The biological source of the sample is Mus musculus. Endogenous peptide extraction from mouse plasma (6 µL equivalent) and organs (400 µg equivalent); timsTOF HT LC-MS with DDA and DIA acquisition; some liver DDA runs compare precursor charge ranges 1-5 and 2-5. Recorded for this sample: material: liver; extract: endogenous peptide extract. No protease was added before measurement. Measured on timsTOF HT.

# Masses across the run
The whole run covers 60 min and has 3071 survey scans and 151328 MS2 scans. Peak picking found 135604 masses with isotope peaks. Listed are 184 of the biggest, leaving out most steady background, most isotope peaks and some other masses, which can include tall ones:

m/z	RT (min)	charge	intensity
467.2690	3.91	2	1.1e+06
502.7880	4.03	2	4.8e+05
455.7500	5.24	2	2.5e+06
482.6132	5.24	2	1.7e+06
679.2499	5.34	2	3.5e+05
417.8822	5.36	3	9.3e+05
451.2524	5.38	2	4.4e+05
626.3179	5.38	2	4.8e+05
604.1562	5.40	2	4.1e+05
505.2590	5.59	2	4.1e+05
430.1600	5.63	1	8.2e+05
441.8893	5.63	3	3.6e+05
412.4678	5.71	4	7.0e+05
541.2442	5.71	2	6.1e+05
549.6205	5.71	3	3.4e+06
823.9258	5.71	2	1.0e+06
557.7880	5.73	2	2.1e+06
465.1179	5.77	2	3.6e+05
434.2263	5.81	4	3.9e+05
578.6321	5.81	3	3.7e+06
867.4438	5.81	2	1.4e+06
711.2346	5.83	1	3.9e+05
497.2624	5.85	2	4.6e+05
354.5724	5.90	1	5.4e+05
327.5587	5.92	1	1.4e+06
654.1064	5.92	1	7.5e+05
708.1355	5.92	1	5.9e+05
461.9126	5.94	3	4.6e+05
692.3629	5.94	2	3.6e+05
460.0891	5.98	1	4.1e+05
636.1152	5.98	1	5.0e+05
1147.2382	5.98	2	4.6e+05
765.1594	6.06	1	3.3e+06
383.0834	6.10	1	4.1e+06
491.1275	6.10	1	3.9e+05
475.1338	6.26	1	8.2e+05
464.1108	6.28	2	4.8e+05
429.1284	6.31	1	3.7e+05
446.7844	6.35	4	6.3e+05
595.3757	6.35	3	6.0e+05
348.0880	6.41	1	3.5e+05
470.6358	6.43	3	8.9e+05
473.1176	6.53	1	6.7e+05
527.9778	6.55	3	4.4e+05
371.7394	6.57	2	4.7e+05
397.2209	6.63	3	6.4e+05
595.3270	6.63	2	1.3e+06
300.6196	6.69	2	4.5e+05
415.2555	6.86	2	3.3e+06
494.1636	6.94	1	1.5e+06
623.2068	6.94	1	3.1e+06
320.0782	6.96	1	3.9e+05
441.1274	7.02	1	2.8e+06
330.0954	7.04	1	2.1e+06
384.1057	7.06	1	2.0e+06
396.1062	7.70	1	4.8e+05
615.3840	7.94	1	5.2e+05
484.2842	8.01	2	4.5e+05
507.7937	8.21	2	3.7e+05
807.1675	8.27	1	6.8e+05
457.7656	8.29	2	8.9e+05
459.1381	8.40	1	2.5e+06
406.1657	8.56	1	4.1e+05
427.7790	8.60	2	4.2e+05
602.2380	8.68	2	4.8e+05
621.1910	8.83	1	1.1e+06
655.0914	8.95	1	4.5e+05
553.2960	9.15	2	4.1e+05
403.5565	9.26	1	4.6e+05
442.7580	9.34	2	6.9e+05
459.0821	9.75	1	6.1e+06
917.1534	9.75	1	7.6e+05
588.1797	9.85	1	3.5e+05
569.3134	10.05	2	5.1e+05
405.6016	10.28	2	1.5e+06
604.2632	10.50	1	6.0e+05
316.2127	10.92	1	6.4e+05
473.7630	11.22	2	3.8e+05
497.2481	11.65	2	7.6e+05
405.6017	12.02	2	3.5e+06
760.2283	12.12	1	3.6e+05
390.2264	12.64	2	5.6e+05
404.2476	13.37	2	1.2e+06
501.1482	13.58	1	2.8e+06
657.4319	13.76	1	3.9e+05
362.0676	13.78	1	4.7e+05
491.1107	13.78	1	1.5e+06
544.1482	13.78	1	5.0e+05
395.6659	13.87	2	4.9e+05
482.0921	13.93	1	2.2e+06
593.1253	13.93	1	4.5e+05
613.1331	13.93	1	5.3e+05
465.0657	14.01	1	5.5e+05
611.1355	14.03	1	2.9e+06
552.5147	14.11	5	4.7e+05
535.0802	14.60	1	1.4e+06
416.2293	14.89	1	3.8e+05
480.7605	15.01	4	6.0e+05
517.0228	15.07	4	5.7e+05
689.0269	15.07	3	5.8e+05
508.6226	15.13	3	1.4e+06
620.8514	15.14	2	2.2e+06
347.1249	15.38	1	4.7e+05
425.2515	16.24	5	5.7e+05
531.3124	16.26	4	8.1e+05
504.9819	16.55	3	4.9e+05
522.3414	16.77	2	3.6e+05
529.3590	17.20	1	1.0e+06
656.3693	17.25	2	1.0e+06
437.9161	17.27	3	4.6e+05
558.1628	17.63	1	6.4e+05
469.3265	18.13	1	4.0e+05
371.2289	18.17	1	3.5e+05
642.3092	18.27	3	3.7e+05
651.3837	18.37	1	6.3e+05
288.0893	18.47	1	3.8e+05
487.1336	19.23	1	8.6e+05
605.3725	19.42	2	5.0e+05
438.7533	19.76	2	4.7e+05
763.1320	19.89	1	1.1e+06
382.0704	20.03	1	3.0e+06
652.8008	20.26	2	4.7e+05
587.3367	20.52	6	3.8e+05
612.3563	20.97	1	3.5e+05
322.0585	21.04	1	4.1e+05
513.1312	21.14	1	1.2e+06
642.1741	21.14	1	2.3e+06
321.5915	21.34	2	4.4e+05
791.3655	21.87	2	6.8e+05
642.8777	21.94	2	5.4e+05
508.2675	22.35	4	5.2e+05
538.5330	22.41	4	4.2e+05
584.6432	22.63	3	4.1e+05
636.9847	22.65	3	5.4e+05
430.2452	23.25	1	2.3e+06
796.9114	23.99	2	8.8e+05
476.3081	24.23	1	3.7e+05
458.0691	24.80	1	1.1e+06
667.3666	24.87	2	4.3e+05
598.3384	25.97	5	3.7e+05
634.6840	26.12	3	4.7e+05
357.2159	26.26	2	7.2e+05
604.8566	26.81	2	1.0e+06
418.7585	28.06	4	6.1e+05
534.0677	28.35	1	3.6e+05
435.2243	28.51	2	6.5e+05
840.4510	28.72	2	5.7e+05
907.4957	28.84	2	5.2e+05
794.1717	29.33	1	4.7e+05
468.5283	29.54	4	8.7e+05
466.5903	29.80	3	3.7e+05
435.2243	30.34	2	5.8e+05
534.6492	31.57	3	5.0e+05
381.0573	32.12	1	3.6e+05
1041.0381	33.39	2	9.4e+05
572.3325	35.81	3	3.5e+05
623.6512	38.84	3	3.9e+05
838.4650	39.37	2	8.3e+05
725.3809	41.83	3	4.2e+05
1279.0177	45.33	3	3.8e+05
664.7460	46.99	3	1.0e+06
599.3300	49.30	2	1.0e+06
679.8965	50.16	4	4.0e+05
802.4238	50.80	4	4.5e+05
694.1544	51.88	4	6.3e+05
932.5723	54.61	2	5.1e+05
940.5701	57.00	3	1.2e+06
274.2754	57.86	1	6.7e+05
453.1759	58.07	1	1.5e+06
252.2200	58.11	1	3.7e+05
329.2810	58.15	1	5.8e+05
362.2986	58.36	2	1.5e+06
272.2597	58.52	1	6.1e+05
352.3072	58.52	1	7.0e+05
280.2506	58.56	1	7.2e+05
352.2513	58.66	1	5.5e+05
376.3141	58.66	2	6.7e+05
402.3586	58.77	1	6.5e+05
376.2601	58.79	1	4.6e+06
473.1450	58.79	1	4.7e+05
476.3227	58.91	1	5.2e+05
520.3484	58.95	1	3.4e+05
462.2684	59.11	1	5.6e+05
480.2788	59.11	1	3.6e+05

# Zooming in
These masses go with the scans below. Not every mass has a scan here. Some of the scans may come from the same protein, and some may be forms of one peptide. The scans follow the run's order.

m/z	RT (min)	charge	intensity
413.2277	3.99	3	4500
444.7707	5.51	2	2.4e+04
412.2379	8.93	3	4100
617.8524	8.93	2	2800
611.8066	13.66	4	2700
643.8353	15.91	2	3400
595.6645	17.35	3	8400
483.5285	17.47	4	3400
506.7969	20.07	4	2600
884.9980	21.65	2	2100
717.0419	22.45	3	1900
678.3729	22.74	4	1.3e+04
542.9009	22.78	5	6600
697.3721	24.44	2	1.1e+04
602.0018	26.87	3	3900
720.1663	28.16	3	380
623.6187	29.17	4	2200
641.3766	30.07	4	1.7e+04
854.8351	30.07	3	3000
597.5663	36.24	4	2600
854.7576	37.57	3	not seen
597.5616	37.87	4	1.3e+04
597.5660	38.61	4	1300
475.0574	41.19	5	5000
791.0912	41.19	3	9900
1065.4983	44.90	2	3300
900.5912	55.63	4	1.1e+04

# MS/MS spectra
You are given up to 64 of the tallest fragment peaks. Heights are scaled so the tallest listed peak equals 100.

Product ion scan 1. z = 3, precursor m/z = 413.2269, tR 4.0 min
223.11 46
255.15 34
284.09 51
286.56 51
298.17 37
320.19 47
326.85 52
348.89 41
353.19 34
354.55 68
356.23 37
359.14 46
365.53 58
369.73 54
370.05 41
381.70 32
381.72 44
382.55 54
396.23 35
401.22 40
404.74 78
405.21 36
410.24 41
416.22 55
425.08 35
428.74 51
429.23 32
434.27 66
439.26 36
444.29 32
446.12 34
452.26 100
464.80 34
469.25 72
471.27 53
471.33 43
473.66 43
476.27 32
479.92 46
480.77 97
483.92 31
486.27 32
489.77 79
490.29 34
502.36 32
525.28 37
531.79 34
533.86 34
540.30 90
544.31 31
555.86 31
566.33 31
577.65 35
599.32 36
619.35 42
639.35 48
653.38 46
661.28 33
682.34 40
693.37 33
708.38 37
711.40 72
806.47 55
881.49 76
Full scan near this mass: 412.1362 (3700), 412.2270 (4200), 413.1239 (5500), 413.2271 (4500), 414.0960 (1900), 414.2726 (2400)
Interpretation: GTTPGKGGQKHLG (confidence 90%)
From: Succinate--CoA ligase [ADP/GDP-forming] subunit alpha, mitochondrial (Suclg1, Q9WUM5)
Peak identities:
639.35	y6
881.49	y9
489.77	y10++
326.85	y10+++
540.30	y11++
599.32	b7
525.28	b11++
531.79	y11-NH3++

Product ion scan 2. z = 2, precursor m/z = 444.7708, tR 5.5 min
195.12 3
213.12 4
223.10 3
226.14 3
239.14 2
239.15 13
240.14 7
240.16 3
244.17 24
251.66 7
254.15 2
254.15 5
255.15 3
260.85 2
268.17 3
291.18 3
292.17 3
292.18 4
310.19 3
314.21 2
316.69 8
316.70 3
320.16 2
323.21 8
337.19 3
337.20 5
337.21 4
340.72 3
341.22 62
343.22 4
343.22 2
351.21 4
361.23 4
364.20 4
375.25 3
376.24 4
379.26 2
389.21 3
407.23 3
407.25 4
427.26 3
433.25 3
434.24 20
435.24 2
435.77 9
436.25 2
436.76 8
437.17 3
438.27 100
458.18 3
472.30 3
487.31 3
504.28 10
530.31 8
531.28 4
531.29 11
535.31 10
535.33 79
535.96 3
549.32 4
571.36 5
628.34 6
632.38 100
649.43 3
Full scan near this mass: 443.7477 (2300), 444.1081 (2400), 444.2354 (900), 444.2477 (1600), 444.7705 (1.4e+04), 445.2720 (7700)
Interpretation: QKPPPPPK (confidence 99%)
From: ATP-dependent clpX-like chaperone, mitochondrial (Clpx, Q9JHS4)
Peak identities:
244.17	y2
341.22	y3
438.27	y4
535.33	y5
632.38	y6
316.69	y6++
226.14	b4++
323.21	y3-H2O
239.15	b2-H2O
240.14	b2-NH3
337.19	b3-NH3
433.25	b4-H2O
434.24	b4-NH3
530.31	b5-H2O
531.29	b5-NH3
628.34	b6-NH3
435.77	parent-H2O++
436.25	parent-NH3++
292.17	internal-PPP
240.16	b2-H2O 13C

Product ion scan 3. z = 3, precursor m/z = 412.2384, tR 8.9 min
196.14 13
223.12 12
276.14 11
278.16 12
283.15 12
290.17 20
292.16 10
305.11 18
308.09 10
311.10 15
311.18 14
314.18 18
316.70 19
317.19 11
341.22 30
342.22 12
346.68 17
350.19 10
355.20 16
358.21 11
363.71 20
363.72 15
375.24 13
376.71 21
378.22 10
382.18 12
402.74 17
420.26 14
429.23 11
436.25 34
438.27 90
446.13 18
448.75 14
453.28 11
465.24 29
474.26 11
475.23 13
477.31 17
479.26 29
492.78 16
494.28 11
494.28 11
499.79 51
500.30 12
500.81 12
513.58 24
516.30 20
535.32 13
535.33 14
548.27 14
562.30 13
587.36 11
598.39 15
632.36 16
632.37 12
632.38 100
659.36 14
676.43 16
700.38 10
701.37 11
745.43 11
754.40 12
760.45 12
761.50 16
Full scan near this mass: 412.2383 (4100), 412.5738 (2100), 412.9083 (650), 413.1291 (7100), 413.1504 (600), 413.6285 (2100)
Against scan 2, this peptide measures about 346.17 Da heavier. Recurring here: that scan's y3, y4, y5, y6 and y6++.
Interpretation: AFQQKPPPPPK (confidence 98%)
From: ATP-dependent clpX-like chaperone, mitochondrial (Clpx, Q9JHS4)
Peak identities:
341.22	y3
438.27	y4
535.32	y5
632.38	y6
316.70	y6++
475.23	b4
700.38	b6
420.26	y4-H2O
436.25	y8-NH3++
292.16	internal-PPP

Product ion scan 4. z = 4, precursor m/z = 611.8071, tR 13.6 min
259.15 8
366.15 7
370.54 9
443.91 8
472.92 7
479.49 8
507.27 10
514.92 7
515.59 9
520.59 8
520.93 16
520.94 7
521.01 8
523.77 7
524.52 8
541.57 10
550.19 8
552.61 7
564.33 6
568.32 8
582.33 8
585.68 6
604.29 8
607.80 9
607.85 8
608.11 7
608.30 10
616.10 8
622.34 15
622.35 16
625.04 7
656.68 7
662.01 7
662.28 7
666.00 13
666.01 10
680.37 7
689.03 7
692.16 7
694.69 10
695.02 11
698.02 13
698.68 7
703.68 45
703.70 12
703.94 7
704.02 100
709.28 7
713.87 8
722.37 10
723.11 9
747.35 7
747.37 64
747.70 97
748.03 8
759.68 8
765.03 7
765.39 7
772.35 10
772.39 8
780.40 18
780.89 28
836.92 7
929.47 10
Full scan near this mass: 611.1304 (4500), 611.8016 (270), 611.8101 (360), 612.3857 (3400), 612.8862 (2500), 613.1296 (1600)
Interpretation: [Acetyl]-SNKTGGKRSATINSDIANHNMVS (confidence 90%)
From: Pleckstrin homology domain-containing family A member 6 (Plekha6, Q7TQG1)
Peak identities:
772.35	y7
772.39	y22+++
622.34	b12++
780.40	b15++
520.59	b15+++
836.92	b16++
929.47	b18++
703.68	b20+++
747.37	b21+++
713.87	b14-H2O++
366.15	internal-NHN
704.02	b20+++ 13C
747.70	b21+++ 13C
780.89	b15++ 13C

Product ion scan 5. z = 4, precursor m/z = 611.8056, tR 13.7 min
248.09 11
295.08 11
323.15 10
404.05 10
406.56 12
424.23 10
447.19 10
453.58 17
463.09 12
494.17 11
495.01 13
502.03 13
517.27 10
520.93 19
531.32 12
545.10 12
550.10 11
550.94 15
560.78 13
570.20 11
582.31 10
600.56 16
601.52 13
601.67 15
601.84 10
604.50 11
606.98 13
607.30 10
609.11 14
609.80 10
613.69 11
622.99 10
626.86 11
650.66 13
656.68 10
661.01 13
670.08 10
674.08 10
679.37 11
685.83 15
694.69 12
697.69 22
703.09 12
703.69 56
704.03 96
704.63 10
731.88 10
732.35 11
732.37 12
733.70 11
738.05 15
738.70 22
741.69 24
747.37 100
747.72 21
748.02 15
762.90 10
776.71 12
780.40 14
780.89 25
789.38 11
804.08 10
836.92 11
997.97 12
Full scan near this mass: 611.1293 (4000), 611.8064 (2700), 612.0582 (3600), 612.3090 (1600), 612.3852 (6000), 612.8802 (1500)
The same precursor as scan 4 and at about the same time. Recurring here: scan 4's b15++, b16++, b20+++ and b21+++.
Interpretation: [Acetyl]-SNKTGGKRSATINSDIANHNMVS (confidence 60%)
From: Pleckstrin homology domain-containing family A member 6 (Plekha6, Q7TQG1), if the peptide is right
Peak identities:
679.37	b13++
780.40	b15++
836.92	b16++
703.69	b20+++
747.37	b21+++
607.30	parent-H2O++++
704.03	b20+++ 13C
780.89	b15++ 13C

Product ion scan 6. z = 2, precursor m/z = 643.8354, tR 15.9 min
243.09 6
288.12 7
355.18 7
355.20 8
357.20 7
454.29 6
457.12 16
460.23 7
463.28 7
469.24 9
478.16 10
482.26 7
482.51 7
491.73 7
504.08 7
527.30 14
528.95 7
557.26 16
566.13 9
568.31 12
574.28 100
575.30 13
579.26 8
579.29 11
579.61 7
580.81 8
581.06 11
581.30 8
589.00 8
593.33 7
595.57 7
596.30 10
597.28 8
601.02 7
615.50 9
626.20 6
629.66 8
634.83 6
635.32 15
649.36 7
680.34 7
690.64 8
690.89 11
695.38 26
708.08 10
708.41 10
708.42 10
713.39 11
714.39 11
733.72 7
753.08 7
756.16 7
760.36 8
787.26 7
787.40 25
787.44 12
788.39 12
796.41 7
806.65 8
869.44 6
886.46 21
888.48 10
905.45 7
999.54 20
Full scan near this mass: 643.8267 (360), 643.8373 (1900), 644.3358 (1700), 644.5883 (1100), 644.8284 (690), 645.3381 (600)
Interpretation: EGTIVNVPEKNS (confidence 90%)
From: ATP-dependent clpX-like chaperone, mitochondrial (Clpx, Q9JHS4)
Peak identities:
574.28	y5
787.40	y7
886.46	y8
999.54	y9
288.12	b3
713.39	b7
557.26	y5-NH3
869.44	y8-NH3
482.26	b5-H2O
596.30	b6-H2O
597.28	b6-NH3
695.38	b7-H2O
634.83	parent-H2O++
635.32	parent-NH3++
355.20	internal-PEK
469.24	internal-PEKN

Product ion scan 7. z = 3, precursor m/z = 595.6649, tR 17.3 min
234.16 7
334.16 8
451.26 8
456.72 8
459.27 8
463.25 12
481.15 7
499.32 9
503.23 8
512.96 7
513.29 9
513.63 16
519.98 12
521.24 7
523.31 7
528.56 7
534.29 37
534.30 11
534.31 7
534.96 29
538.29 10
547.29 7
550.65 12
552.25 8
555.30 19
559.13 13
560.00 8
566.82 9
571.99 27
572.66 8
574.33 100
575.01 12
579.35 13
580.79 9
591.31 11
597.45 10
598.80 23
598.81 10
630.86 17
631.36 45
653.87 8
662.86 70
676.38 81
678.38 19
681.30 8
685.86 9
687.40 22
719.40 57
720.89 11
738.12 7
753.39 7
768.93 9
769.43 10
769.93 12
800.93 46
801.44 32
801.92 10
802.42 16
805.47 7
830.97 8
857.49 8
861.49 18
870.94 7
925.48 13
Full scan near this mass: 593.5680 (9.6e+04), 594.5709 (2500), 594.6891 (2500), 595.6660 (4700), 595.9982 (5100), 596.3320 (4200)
Interpretation: ALYIKSTM[Oxidation]GKPQRLY (confidence 99%)
From: Large ribosomal subunit protein uL1 (Rpl10a, P53026)
Peak identities:
451.26	y3
676.38	y5
861.49	y7
598.81	y10++
662.86	y11++
719.40	y12++
800.93	y13++
534.29	y13+++
571.99	y14+++
555.30	b10++
630.86	y11-CH4SO++
687.40	y12-CH4SO++
768.93	y13-CH4SO++
574.33	parent-CH4SO+++
769.43	y13-CH4SO++ 13C
769.93	y13-CH4SO++ 13C2

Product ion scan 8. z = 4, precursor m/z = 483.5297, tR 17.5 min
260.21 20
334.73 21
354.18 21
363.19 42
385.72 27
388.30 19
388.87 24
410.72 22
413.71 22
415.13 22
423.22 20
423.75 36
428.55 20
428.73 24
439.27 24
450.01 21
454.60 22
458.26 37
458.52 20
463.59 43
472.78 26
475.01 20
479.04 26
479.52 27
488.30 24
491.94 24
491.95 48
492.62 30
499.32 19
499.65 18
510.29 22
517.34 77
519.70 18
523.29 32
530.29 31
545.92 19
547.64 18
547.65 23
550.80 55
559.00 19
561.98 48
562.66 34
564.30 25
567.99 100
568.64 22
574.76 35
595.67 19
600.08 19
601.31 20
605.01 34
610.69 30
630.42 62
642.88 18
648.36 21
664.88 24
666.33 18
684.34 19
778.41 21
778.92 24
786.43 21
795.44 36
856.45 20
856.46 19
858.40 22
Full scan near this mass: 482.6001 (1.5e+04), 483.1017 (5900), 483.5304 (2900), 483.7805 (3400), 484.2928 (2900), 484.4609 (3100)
Interpretation: TKLDLRDDKDTIEKLK (confidence 99%)
From: Ras-related C3 botulinum toxin substrate 1 (Rac1, P63001) (or a close relative)
Peak identities:
388.30	y3
517.34	y4
630.42	y5
423.75	y7++
491.95	y12+++
530.29	y13+++
567.99	y14+++
610.69	y15+++
458.26	b4
595.67	b15+++
499.32	y4-H2O

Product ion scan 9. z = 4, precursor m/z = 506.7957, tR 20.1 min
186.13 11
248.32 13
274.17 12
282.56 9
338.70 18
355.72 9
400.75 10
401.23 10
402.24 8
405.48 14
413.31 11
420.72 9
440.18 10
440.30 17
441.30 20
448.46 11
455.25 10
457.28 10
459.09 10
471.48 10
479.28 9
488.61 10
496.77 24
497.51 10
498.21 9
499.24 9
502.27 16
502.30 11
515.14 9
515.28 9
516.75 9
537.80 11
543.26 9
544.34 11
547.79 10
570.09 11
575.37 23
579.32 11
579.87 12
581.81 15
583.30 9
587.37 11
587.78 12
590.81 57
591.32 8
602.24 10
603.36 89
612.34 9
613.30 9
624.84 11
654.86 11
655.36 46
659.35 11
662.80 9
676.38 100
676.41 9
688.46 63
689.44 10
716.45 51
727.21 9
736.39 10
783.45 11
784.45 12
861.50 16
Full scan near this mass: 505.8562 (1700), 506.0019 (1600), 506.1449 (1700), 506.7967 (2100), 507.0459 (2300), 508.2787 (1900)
Interpretation: VRALYIKSTMGKPQRLY (confidence 99%)
From: Large ribosomal subunit protein uL1 (Rpl10a, P53026)
Peak identities:
579.32	y4
676.38	y5
861.50	y7
496.77	y8++
590.81	y10++
654.86	y11++
440.30	b4
603.36	b5
716.45	b6
659.35	y5-NH3
581.81	y10-H2O++
457.28	b8-H2O++
575.37	a5

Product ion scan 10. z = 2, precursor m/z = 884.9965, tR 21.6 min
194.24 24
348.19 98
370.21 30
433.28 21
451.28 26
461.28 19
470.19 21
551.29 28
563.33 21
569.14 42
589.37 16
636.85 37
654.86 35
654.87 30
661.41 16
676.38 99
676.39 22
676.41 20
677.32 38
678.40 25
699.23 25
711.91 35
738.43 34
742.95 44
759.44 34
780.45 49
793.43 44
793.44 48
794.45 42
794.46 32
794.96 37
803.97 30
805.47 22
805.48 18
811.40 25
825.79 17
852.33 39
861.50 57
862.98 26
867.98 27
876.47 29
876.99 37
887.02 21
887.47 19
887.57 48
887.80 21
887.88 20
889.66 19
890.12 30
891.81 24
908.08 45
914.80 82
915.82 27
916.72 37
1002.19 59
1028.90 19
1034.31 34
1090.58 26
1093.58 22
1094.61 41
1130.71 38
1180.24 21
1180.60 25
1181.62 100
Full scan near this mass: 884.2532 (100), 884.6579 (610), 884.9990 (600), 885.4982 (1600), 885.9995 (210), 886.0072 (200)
Against scan 7, this peptide measures about 15.99 Da lighter. Shared peaks include scan 7's y5 and y7. Shifted by that mass, divided by the ion's charge: that scan's y11++ to 654.86.
Interpretation: ALYIKSTMGKPQRLY (confidence 99%)
From: Large ribosomal subunit protein uL1 (Rpl10a, P53026)
Peak identities:
676.38	y5
861.50	y7
1093.58	y9
1180.60	y10
654.86	y11++
348.19	b3
461.28	b4
589.37	b5
676.41	b6
794.45	b14++
759.44	b7-H2O
433.28	a4
876.47	parent-NH3++

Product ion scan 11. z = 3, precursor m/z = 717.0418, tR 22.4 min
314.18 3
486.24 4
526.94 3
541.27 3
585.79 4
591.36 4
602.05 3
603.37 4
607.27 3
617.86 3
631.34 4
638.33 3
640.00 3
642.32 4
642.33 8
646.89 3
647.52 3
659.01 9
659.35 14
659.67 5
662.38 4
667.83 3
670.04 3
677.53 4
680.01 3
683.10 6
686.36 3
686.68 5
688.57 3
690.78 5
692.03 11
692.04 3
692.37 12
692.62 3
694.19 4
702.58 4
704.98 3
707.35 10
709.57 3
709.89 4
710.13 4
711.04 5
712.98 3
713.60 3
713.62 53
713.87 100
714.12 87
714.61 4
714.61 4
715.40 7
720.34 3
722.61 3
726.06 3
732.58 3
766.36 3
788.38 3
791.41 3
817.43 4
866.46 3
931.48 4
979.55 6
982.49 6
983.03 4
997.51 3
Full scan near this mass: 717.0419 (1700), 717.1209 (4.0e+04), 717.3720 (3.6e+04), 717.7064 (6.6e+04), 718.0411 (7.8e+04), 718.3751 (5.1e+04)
Interpretation: GKQGTFHSQQALEYGTKLVG (confidence 90%)
From: Succinate--CoA ligase [ADP/GDP-forming] subunit alpha, mitochondrial (Suclg1, Q9WUM5)
Peak identities:
866.46	y8
979.55	y9
982.49	y18++
314.18	b3
486.24	b9++
585.79	b11++
642.33	b12++
788.38	b14++
931.48	b17++
711.04	parent-H2O+++

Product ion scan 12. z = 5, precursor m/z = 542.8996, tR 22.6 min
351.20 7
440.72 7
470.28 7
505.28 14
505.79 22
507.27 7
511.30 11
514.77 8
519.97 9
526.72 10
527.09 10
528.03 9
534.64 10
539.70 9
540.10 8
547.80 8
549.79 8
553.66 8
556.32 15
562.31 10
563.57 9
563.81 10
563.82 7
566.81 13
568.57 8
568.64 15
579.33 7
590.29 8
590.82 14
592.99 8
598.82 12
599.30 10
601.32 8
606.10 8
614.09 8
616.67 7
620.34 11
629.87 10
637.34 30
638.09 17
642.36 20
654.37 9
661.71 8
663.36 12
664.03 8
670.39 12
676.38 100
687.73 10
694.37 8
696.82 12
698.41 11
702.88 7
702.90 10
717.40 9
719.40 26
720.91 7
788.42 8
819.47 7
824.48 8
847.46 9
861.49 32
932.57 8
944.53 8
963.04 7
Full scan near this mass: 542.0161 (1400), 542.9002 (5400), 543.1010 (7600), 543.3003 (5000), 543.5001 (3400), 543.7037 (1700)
Relative to scan 7, the neutral mass is about 925.49 Da heavier. Recurring here: scan 7's y5, y7, y10++ and y12++.
Interpretation: KNWQNVRALYIKSTM[Oxidation]GKPQRLY (confidence 90%)
From: Large ribosomal subunit protein uL1 (Rpl10a, P53026)
Peak identities:
579.33	y4
676.38	y5
861.49	y7
598.82	y10++
719.40	y12++
637.34	b10++
534.64	b13+++
562.31	y4-NH3
944.53	y8-CH4SO
566.81	y10-CH4SO++
590.29	y10-NH3++

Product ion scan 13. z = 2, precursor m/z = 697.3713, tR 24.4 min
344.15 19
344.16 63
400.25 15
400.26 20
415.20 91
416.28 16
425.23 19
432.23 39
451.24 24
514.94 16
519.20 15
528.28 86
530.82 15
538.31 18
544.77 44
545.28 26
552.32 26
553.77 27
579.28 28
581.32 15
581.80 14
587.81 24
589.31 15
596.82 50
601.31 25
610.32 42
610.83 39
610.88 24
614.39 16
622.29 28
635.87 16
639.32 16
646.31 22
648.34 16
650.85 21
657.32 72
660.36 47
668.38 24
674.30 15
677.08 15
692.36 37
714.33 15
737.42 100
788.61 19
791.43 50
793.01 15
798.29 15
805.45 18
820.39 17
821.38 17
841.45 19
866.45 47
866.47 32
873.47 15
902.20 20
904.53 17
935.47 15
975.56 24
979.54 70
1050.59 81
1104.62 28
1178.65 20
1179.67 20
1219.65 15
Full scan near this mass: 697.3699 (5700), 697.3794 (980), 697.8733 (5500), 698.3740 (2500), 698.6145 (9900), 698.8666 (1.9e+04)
Interpretation: SQQALEYGTKLVG (confidence 99%)
From: Succinate--CoA ligase [ADP/GDP-forming] subunit alpha, mitochondrial (Suclg1, Q9WUM5)
Peak identities:
416.28	y4
737.42	y7
866.45	y8
979.54	y9
1050.59	y10
1178.65	y11
344.16	b3
415.20	b4
528.28	b5
657.32	b6
820.39	b7
553.77	b10++
1219.65	b11
610.32	b11++
425.23	y8-NH3++
581.32	y11-NH3++
639.32	b6-H2O
544.77	b10-H2O++
601.31	b11-H2O++
650.85	b12-H2O++

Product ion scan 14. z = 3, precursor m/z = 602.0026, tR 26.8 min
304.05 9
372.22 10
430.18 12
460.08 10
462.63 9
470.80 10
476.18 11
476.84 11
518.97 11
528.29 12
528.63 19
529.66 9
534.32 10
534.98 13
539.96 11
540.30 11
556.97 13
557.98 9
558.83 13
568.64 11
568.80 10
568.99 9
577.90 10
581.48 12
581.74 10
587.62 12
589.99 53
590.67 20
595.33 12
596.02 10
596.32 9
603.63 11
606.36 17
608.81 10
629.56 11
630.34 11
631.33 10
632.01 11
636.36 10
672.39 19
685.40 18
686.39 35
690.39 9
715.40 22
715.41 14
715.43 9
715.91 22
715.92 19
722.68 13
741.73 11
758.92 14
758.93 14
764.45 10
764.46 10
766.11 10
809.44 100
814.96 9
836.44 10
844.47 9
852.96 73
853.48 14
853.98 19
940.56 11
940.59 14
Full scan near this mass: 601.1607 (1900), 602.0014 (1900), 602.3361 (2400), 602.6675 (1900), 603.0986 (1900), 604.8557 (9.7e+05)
Interpretation: VSTSSMGTLPKQVKIVE (confidence 90%)
From: Hydroxymethylglutaryl-CoA lyase, mitochondrial (Hmgcl, P38060)
Peak identities:
715.43	y6
940.59	y8
470.80	y8++
606.36	y11++
715.41	y13++
758.92	y14++
809.44	y15++
539.96	y15+++
852.96	y16++
844.47	y16-NH3++
596.32	parent-NH3+++
715.91	y13++ 13C
715.92	y13++ 13C

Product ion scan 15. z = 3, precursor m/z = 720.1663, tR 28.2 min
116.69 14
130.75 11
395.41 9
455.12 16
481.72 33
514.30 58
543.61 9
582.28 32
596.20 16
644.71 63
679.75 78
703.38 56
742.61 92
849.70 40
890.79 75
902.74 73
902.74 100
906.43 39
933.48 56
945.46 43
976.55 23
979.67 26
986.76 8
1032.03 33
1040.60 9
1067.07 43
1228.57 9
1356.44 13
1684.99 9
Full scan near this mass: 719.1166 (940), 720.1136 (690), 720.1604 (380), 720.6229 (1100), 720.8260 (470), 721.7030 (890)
Interpretation: no peptide assigned

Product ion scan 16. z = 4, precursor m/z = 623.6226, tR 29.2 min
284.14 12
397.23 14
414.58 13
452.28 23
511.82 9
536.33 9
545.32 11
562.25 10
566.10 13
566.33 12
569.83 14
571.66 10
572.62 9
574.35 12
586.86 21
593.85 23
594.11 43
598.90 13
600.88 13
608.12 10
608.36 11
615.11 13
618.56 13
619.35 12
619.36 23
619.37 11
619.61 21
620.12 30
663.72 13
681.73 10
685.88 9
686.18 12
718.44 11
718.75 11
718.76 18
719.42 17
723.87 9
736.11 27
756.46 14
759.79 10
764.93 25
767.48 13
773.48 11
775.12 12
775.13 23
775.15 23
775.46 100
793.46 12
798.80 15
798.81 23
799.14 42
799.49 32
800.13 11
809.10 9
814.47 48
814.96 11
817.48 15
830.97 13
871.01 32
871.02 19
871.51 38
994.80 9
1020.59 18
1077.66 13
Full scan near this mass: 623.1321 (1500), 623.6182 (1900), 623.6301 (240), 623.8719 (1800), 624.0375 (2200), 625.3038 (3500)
Interpretation: PAGILNGKLVSAQIRDRLKNQVT (confidence 90%)
From: C-1-tetrahydrofolate synthase, cytoplasmic (Mthfd1, Q922D8)
Peak identities:
764.93	y13++
814.47	y14++
871.01	y15++
1020.59	y18++
718.44	y19+++
775.12	y21+++
798.80	y22+++
452.28	b5
566.33	b6
817.48	b16++
545.32	b16+++
619.36	parent-NH3++++
619.61	parent-NH3++++ 13C
799.14	y22+++ 13C
871.51	y15++ 13C

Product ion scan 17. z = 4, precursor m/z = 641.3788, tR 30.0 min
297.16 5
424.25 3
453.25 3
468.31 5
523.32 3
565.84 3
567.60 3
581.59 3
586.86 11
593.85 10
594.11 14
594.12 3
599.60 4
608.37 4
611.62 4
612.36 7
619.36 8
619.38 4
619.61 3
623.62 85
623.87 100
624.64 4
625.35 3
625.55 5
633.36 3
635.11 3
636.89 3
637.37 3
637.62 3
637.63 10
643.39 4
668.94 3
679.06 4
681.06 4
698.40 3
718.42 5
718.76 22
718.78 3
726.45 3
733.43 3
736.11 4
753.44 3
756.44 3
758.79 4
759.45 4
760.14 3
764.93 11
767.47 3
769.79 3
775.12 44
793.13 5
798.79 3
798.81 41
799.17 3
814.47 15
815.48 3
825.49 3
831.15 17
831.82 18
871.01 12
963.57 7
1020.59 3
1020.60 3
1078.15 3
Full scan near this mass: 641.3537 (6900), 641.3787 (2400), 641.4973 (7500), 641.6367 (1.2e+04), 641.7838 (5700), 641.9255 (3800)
Against scan 16, this peptide measures about 71.02 Da heavier. Shared peaks include that scan's y13++, y14++, y15++, y18++, y19+++, y21+++ and y22+++. Moved by the same mass: that scan's b5 to 523.32 (b6 here), b6 to 637.37 (b7 here).
Interpretation: APAGILNGKLVSAQIRDRLKNQVT (confidence 90%)
From: C-1-tetrahydrofolate synthase, cytoplasmic (Mthfd1, Q922D8)
Peak identities:
764.93	y13++
814.47	y14++
871.01	y15++
963.57	y17++
1020.59	y18++
718.42	y19+++
775.12	y21+++
581.59	y21++++
798.81	y22+++
831.15	y23+++
623.62	y23++++
297.16	b4
523.32	b6
637.37	b7
619.36	b7-H2O
623.87	y23++++ 13C

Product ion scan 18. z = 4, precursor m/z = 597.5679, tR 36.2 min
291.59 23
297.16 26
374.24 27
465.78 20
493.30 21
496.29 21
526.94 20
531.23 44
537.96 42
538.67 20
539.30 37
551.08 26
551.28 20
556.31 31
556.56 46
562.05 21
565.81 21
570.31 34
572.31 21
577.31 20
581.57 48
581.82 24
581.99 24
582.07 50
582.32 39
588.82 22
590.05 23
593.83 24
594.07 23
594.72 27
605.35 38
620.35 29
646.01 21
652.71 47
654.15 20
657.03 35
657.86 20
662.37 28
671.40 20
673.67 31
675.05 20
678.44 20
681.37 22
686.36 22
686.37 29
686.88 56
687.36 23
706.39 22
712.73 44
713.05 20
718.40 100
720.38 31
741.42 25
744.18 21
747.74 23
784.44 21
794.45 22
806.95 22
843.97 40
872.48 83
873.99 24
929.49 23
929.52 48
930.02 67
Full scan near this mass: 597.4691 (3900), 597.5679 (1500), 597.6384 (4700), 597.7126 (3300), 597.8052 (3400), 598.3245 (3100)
Interpretation: M[Oxidation]SPAQLGTTIYKEFEKRKML (confidence 90%)
From: Succinate--CoA ligase [ADP/GDP-forming] subunit alpha, mitochondrial (Suclg1, Q9WUM5)
Peak identities:
686.37	y10++
843.97	y13++
872.48	y14++
581.99	y14+++
662.37	y16+++
718.40	y18+++
531.23	b5
784.44	y12-H2O++
581.57	parent-CH4SO++++
581.82	parent-CH4SO++++ 13C
582.07	parent-CH4SO++++ 13C2
582.32	parent-CH4SO++++ 13C3

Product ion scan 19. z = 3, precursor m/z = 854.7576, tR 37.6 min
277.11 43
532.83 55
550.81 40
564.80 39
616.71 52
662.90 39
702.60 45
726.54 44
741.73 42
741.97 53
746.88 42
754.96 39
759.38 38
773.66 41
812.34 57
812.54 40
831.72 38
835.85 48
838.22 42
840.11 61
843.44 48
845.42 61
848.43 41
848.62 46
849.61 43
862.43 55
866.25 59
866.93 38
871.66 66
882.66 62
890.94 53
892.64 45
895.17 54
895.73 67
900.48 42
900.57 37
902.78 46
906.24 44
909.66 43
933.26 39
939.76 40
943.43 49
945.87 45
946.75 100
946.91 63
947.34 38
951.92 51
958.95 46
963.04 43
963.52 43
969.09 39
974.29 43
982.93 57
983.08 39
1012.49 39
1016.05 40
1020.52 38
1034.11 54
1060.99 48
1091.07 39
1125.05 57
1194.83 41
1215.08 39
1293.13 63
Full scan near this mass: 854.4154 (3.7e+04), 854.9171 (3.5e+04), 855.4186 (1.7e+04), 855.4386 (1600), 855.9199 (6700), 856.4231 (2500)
Interpretation: no confident match

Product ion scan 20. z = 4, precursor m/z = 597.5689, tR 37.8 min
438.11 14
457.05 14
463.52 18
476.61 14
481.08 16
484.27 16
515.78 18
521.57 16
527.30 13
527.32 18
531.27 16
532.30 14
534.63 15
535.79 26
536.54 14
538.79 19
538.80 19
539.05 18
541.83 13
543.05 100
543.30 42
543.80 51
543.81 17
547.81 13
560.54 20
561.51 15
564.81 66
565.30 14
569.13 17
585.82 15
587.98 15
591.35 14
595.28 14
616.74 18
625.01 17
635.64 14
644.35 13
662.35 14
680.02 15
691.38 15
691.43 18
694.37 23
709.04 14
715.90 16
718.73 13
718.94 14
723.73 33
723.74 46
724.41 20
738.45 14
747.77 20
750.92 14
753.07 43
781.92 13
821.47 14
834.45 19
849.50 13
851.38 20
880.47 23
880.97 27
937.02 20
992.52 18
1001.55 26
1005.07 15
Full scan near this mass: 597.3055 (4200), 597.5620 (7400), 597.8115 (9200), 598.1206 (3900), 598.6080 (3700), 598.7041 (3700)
Interpretation: MSPAQLGTTIYKEFEKRKM[Oxidation]L (confidence 90%)
From: Succinate--CoA ligase [ADP/GDP-forming] subunit alpha, mitochondrial (Suclg1, Q9WUM5)
Peak identities:
691.43	y5
484.27	y7++
694.37	y10++
750.92	y11++
534.63	y12+++
880.47	y14++
937.02	y15++
625.01	y15+++
691.38	y17+++
723.73	y18+++
543.05	y18++++
564.81	y19++++
992.52	y16-NH3++
543.30	y18++++ 13C
880.97	y14++ 13C

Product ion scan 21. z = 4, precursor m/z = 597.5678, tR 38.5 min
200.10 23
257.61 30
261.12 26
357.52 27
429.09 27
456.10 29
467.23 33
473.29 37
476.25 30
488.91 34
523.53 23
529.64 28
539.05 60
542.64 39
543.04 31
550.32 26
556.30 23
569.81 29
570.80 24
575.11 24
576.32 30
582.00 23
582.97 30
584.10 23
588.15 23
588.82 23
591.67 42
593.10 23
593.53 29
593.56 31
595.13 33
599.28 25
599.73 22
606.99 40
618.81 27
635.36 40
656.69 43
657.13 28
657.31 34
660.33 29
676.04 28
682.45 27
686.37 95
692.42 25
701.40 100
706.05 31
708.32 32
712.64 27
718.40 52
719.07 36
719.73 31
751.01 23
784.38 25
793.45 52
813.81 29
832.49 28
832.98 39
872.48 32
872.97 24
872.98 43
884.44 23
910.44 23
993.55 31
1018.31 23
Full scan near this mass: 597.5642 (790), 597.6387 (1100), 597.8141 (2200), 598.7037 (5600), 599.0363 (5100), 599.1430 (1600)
Same precursor as scan 18, but 2 min later. Shared peaks include that scan's y10++, y14++, y14+++ and y18+++.
Interpretation: M[Oxidation]SPAQLGTTIYKEFEKRKML (confidence 60%)
From: Succinate--CoA ligase [ADP/GDP-forming] subunit alpha, mitochondrial (Suclg1, Q9WUM5), if the peptide is right
Peak identities:
686.37	y10++
793.45	y12++
872.48	y14++
582.00	y14+++
718.40	y18+++
539.05	y18++++
467.23	b5-CH4SO
784.38	b8-H2O
872.98	y14++ 13C

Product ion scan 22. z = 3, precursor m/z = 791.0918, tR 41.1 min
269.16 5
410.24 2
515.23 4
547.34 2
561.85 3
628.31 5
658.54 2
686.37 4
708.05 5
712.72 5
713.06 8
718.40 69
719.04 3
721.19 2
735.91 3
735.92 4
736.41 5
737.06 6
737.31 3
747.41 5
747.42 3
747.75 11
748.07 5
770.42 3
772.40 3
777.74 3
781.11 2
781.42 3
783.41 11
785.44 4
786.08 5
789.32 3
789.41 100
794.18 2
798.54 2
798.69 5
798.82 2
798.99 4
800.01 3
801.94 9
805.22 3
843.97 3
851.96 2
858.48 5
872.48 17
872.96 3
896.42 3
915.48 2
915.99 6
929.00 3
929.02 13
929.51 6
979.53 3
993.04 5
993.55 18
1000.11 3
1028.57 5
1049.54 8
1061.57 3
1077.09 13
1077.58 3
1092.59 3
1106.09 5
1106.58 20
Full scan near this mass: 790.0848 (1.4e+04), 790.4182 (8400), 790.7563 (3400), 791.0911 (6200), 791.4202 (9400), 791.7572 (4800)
Against scan 18, the neutral mass is about 15.99 Da lighter. The peaks in common include scan 18's y10++, y13++, y14++ and y18+++. Moved by the same mass: scan 18's b5 to 515.23.
Interpretation: MSPAQLGTTIYKEFEKRKML (confidence 90%)
From: Succinate--CoA ligase [ADP/GDP-forming] subunit alpha, mitochondrial (Suclg1, Q9WUM5)
Peak identities:
547.34	y4
686.37	y10++
843.97	y13++
872.48	y14++
929.02	y15++
993.04	y16++
1028.57	y17++
1077.09	y18++
718.40	y18+++
747.41	y19+++
515.23	b5
628.31	b6

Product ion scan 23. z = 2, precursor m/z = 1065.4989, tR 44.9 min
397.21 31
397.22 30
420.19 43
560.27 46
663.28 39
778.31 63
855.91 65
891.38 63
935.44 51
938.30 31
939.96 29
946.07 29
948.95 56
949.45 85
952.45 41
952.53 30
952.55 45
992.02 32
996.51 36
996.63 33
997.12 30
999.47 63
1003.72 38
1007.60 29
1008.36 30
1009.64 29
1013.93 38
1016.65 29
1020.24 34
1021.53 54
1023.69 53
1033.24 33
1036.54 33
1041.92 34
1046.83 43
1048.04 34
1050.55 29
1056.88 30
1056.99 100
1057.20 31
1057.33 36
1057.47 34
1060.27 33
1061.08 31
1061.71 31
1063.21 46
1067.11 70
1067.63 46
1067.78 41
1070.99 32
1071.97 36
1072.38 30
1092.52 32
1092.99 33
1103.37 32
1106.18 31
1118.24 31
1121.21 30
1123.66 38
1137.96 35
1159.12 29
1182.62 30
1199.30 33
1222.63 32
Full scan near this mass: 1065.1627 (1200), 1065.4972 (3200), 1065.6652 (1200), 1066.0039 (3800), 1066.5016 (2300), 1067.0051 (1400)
Interpretation: DPAIYFKEQFLDGDAWTN (confidence 99%)
From: Calreticulin (Calr, P14211)
Peak identities:
420.19	y3
663.28	y6
778.31	y7
891.38	y8
397.21	b4
560.27	b5
1092.52	b9
855.91	b15++
948.95	b16++
999.47	b17++
1056.99	parent-NH3++
949.45	b16++ 13C

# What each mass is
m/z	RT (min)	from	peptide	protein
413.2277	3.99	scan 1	GTTPGKGGQKHLG	Suclg1
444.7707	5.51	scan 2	QKPPPPPK	Clpx
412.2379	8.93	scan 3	AFQQKPPPPPK	Clpx
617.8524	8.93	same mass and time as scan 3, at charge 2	AFQQKPPPPPK	Clpx
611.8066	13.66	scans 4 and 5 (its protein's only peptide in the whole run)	[Acetyl]-SNKTGGKRSATINSDIANHNMVS	Plekha6 (rests on one peptide)
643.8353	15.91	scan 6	EGTIVNVPEKNS	Clpx
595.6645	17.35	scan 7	ALYIKSTM[Oxidation]GKPQRLY	Rpl10a
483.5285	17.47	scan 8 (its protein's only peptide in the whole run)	TKLDLRDDKDTIEKLK	Rac1 (or a close relative) (rests on one peptide)
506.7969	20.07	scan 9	VRALYIKSTMGKPQRLY	Rpl10a
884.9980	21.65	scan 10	ALYIKSTMGKPQRLY	Rpl10a
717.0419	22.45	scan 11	GKQGTFHSQQALEYGTKLVG	Suclg1
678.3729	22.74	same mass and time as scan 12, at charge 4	KNWQNVRALYIKSTM[Oxidation]GKPQRLY	Rpl10a
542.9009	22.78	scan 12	KNWQNVRALYIKSTM[Oxidation]GKPQRLY	Rpl10a
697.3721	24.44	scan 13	SQQALEYGTKLVG	Suclg1
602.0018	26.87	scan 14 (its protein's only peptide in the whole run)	VSTSSMGTLPKQVKIVE	Hmgcl (rests on one peptide)
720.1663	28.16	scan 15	unassigned	-
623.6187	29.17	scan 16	PAGILNGKLVSAQIRDRLKNQVT	Mthfd1
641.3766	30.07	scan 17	APAGILNGKLVSAQIRDRLKNQVT	Mthfd1
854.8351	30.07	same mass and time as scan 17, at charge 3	APAGILNGKLVSAQIRDRLKNQVT	Mthfd1
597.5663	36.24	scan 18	M[Oxidation]SPAQLGTTIYKEFEKRKML	Suclg1
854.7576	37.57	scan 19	unassigned	-
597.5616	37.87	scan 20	MSPAQLGTTIYKEFEKRKM[Oxidation]L	Suclg1
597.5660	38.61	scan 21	M[Oxidation]SPAQLGTTIYKEFEKRKML (uncertain)	Suclg1, if the peptide is right
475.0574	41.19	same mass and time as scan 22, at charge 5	MSPAQLGTTIYKEFEKRKML	Suclg1
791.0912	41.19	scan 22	MSPAQLGTTIYKEFEKRKML	Suclg1
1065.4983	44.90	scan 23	DPAIYFKEQFLDGDAWTN	Calr
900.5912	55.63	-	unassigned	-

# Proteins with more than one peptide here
- Scans 1, 11, 13, 18, 20 and 22: 4 peptides of Succinate--CoA ligase [ADP/GDP-forming] subunit alpha, mitochondrial (Suclg1, Q9WUM5). These scans cover residues 65-97 and 327-346 of its 346 residues. Scan 21 may belong here too.
- Scans 2, 3 and 6: 3 peptides of ATP-dependent clpX-like chaperone, mitochondrial (Clpx, Q9JHS4). These scans cover residues 161-171 and 390-401 of its 634 residues.
- Scans 7, 9, 10 and 12: 3 peptides of Large ribosomal subunit protein uL1 (Rpl10a, P53026). These scans cover residues 196-217 of its 217 residues.
- Scans 16 and 17: 2 peptides of C-1-tetrahydrofolate synthase, cytoplasmic (Mthfd1, Q922D8). These scans cover residues 2-25 of its 935 residues.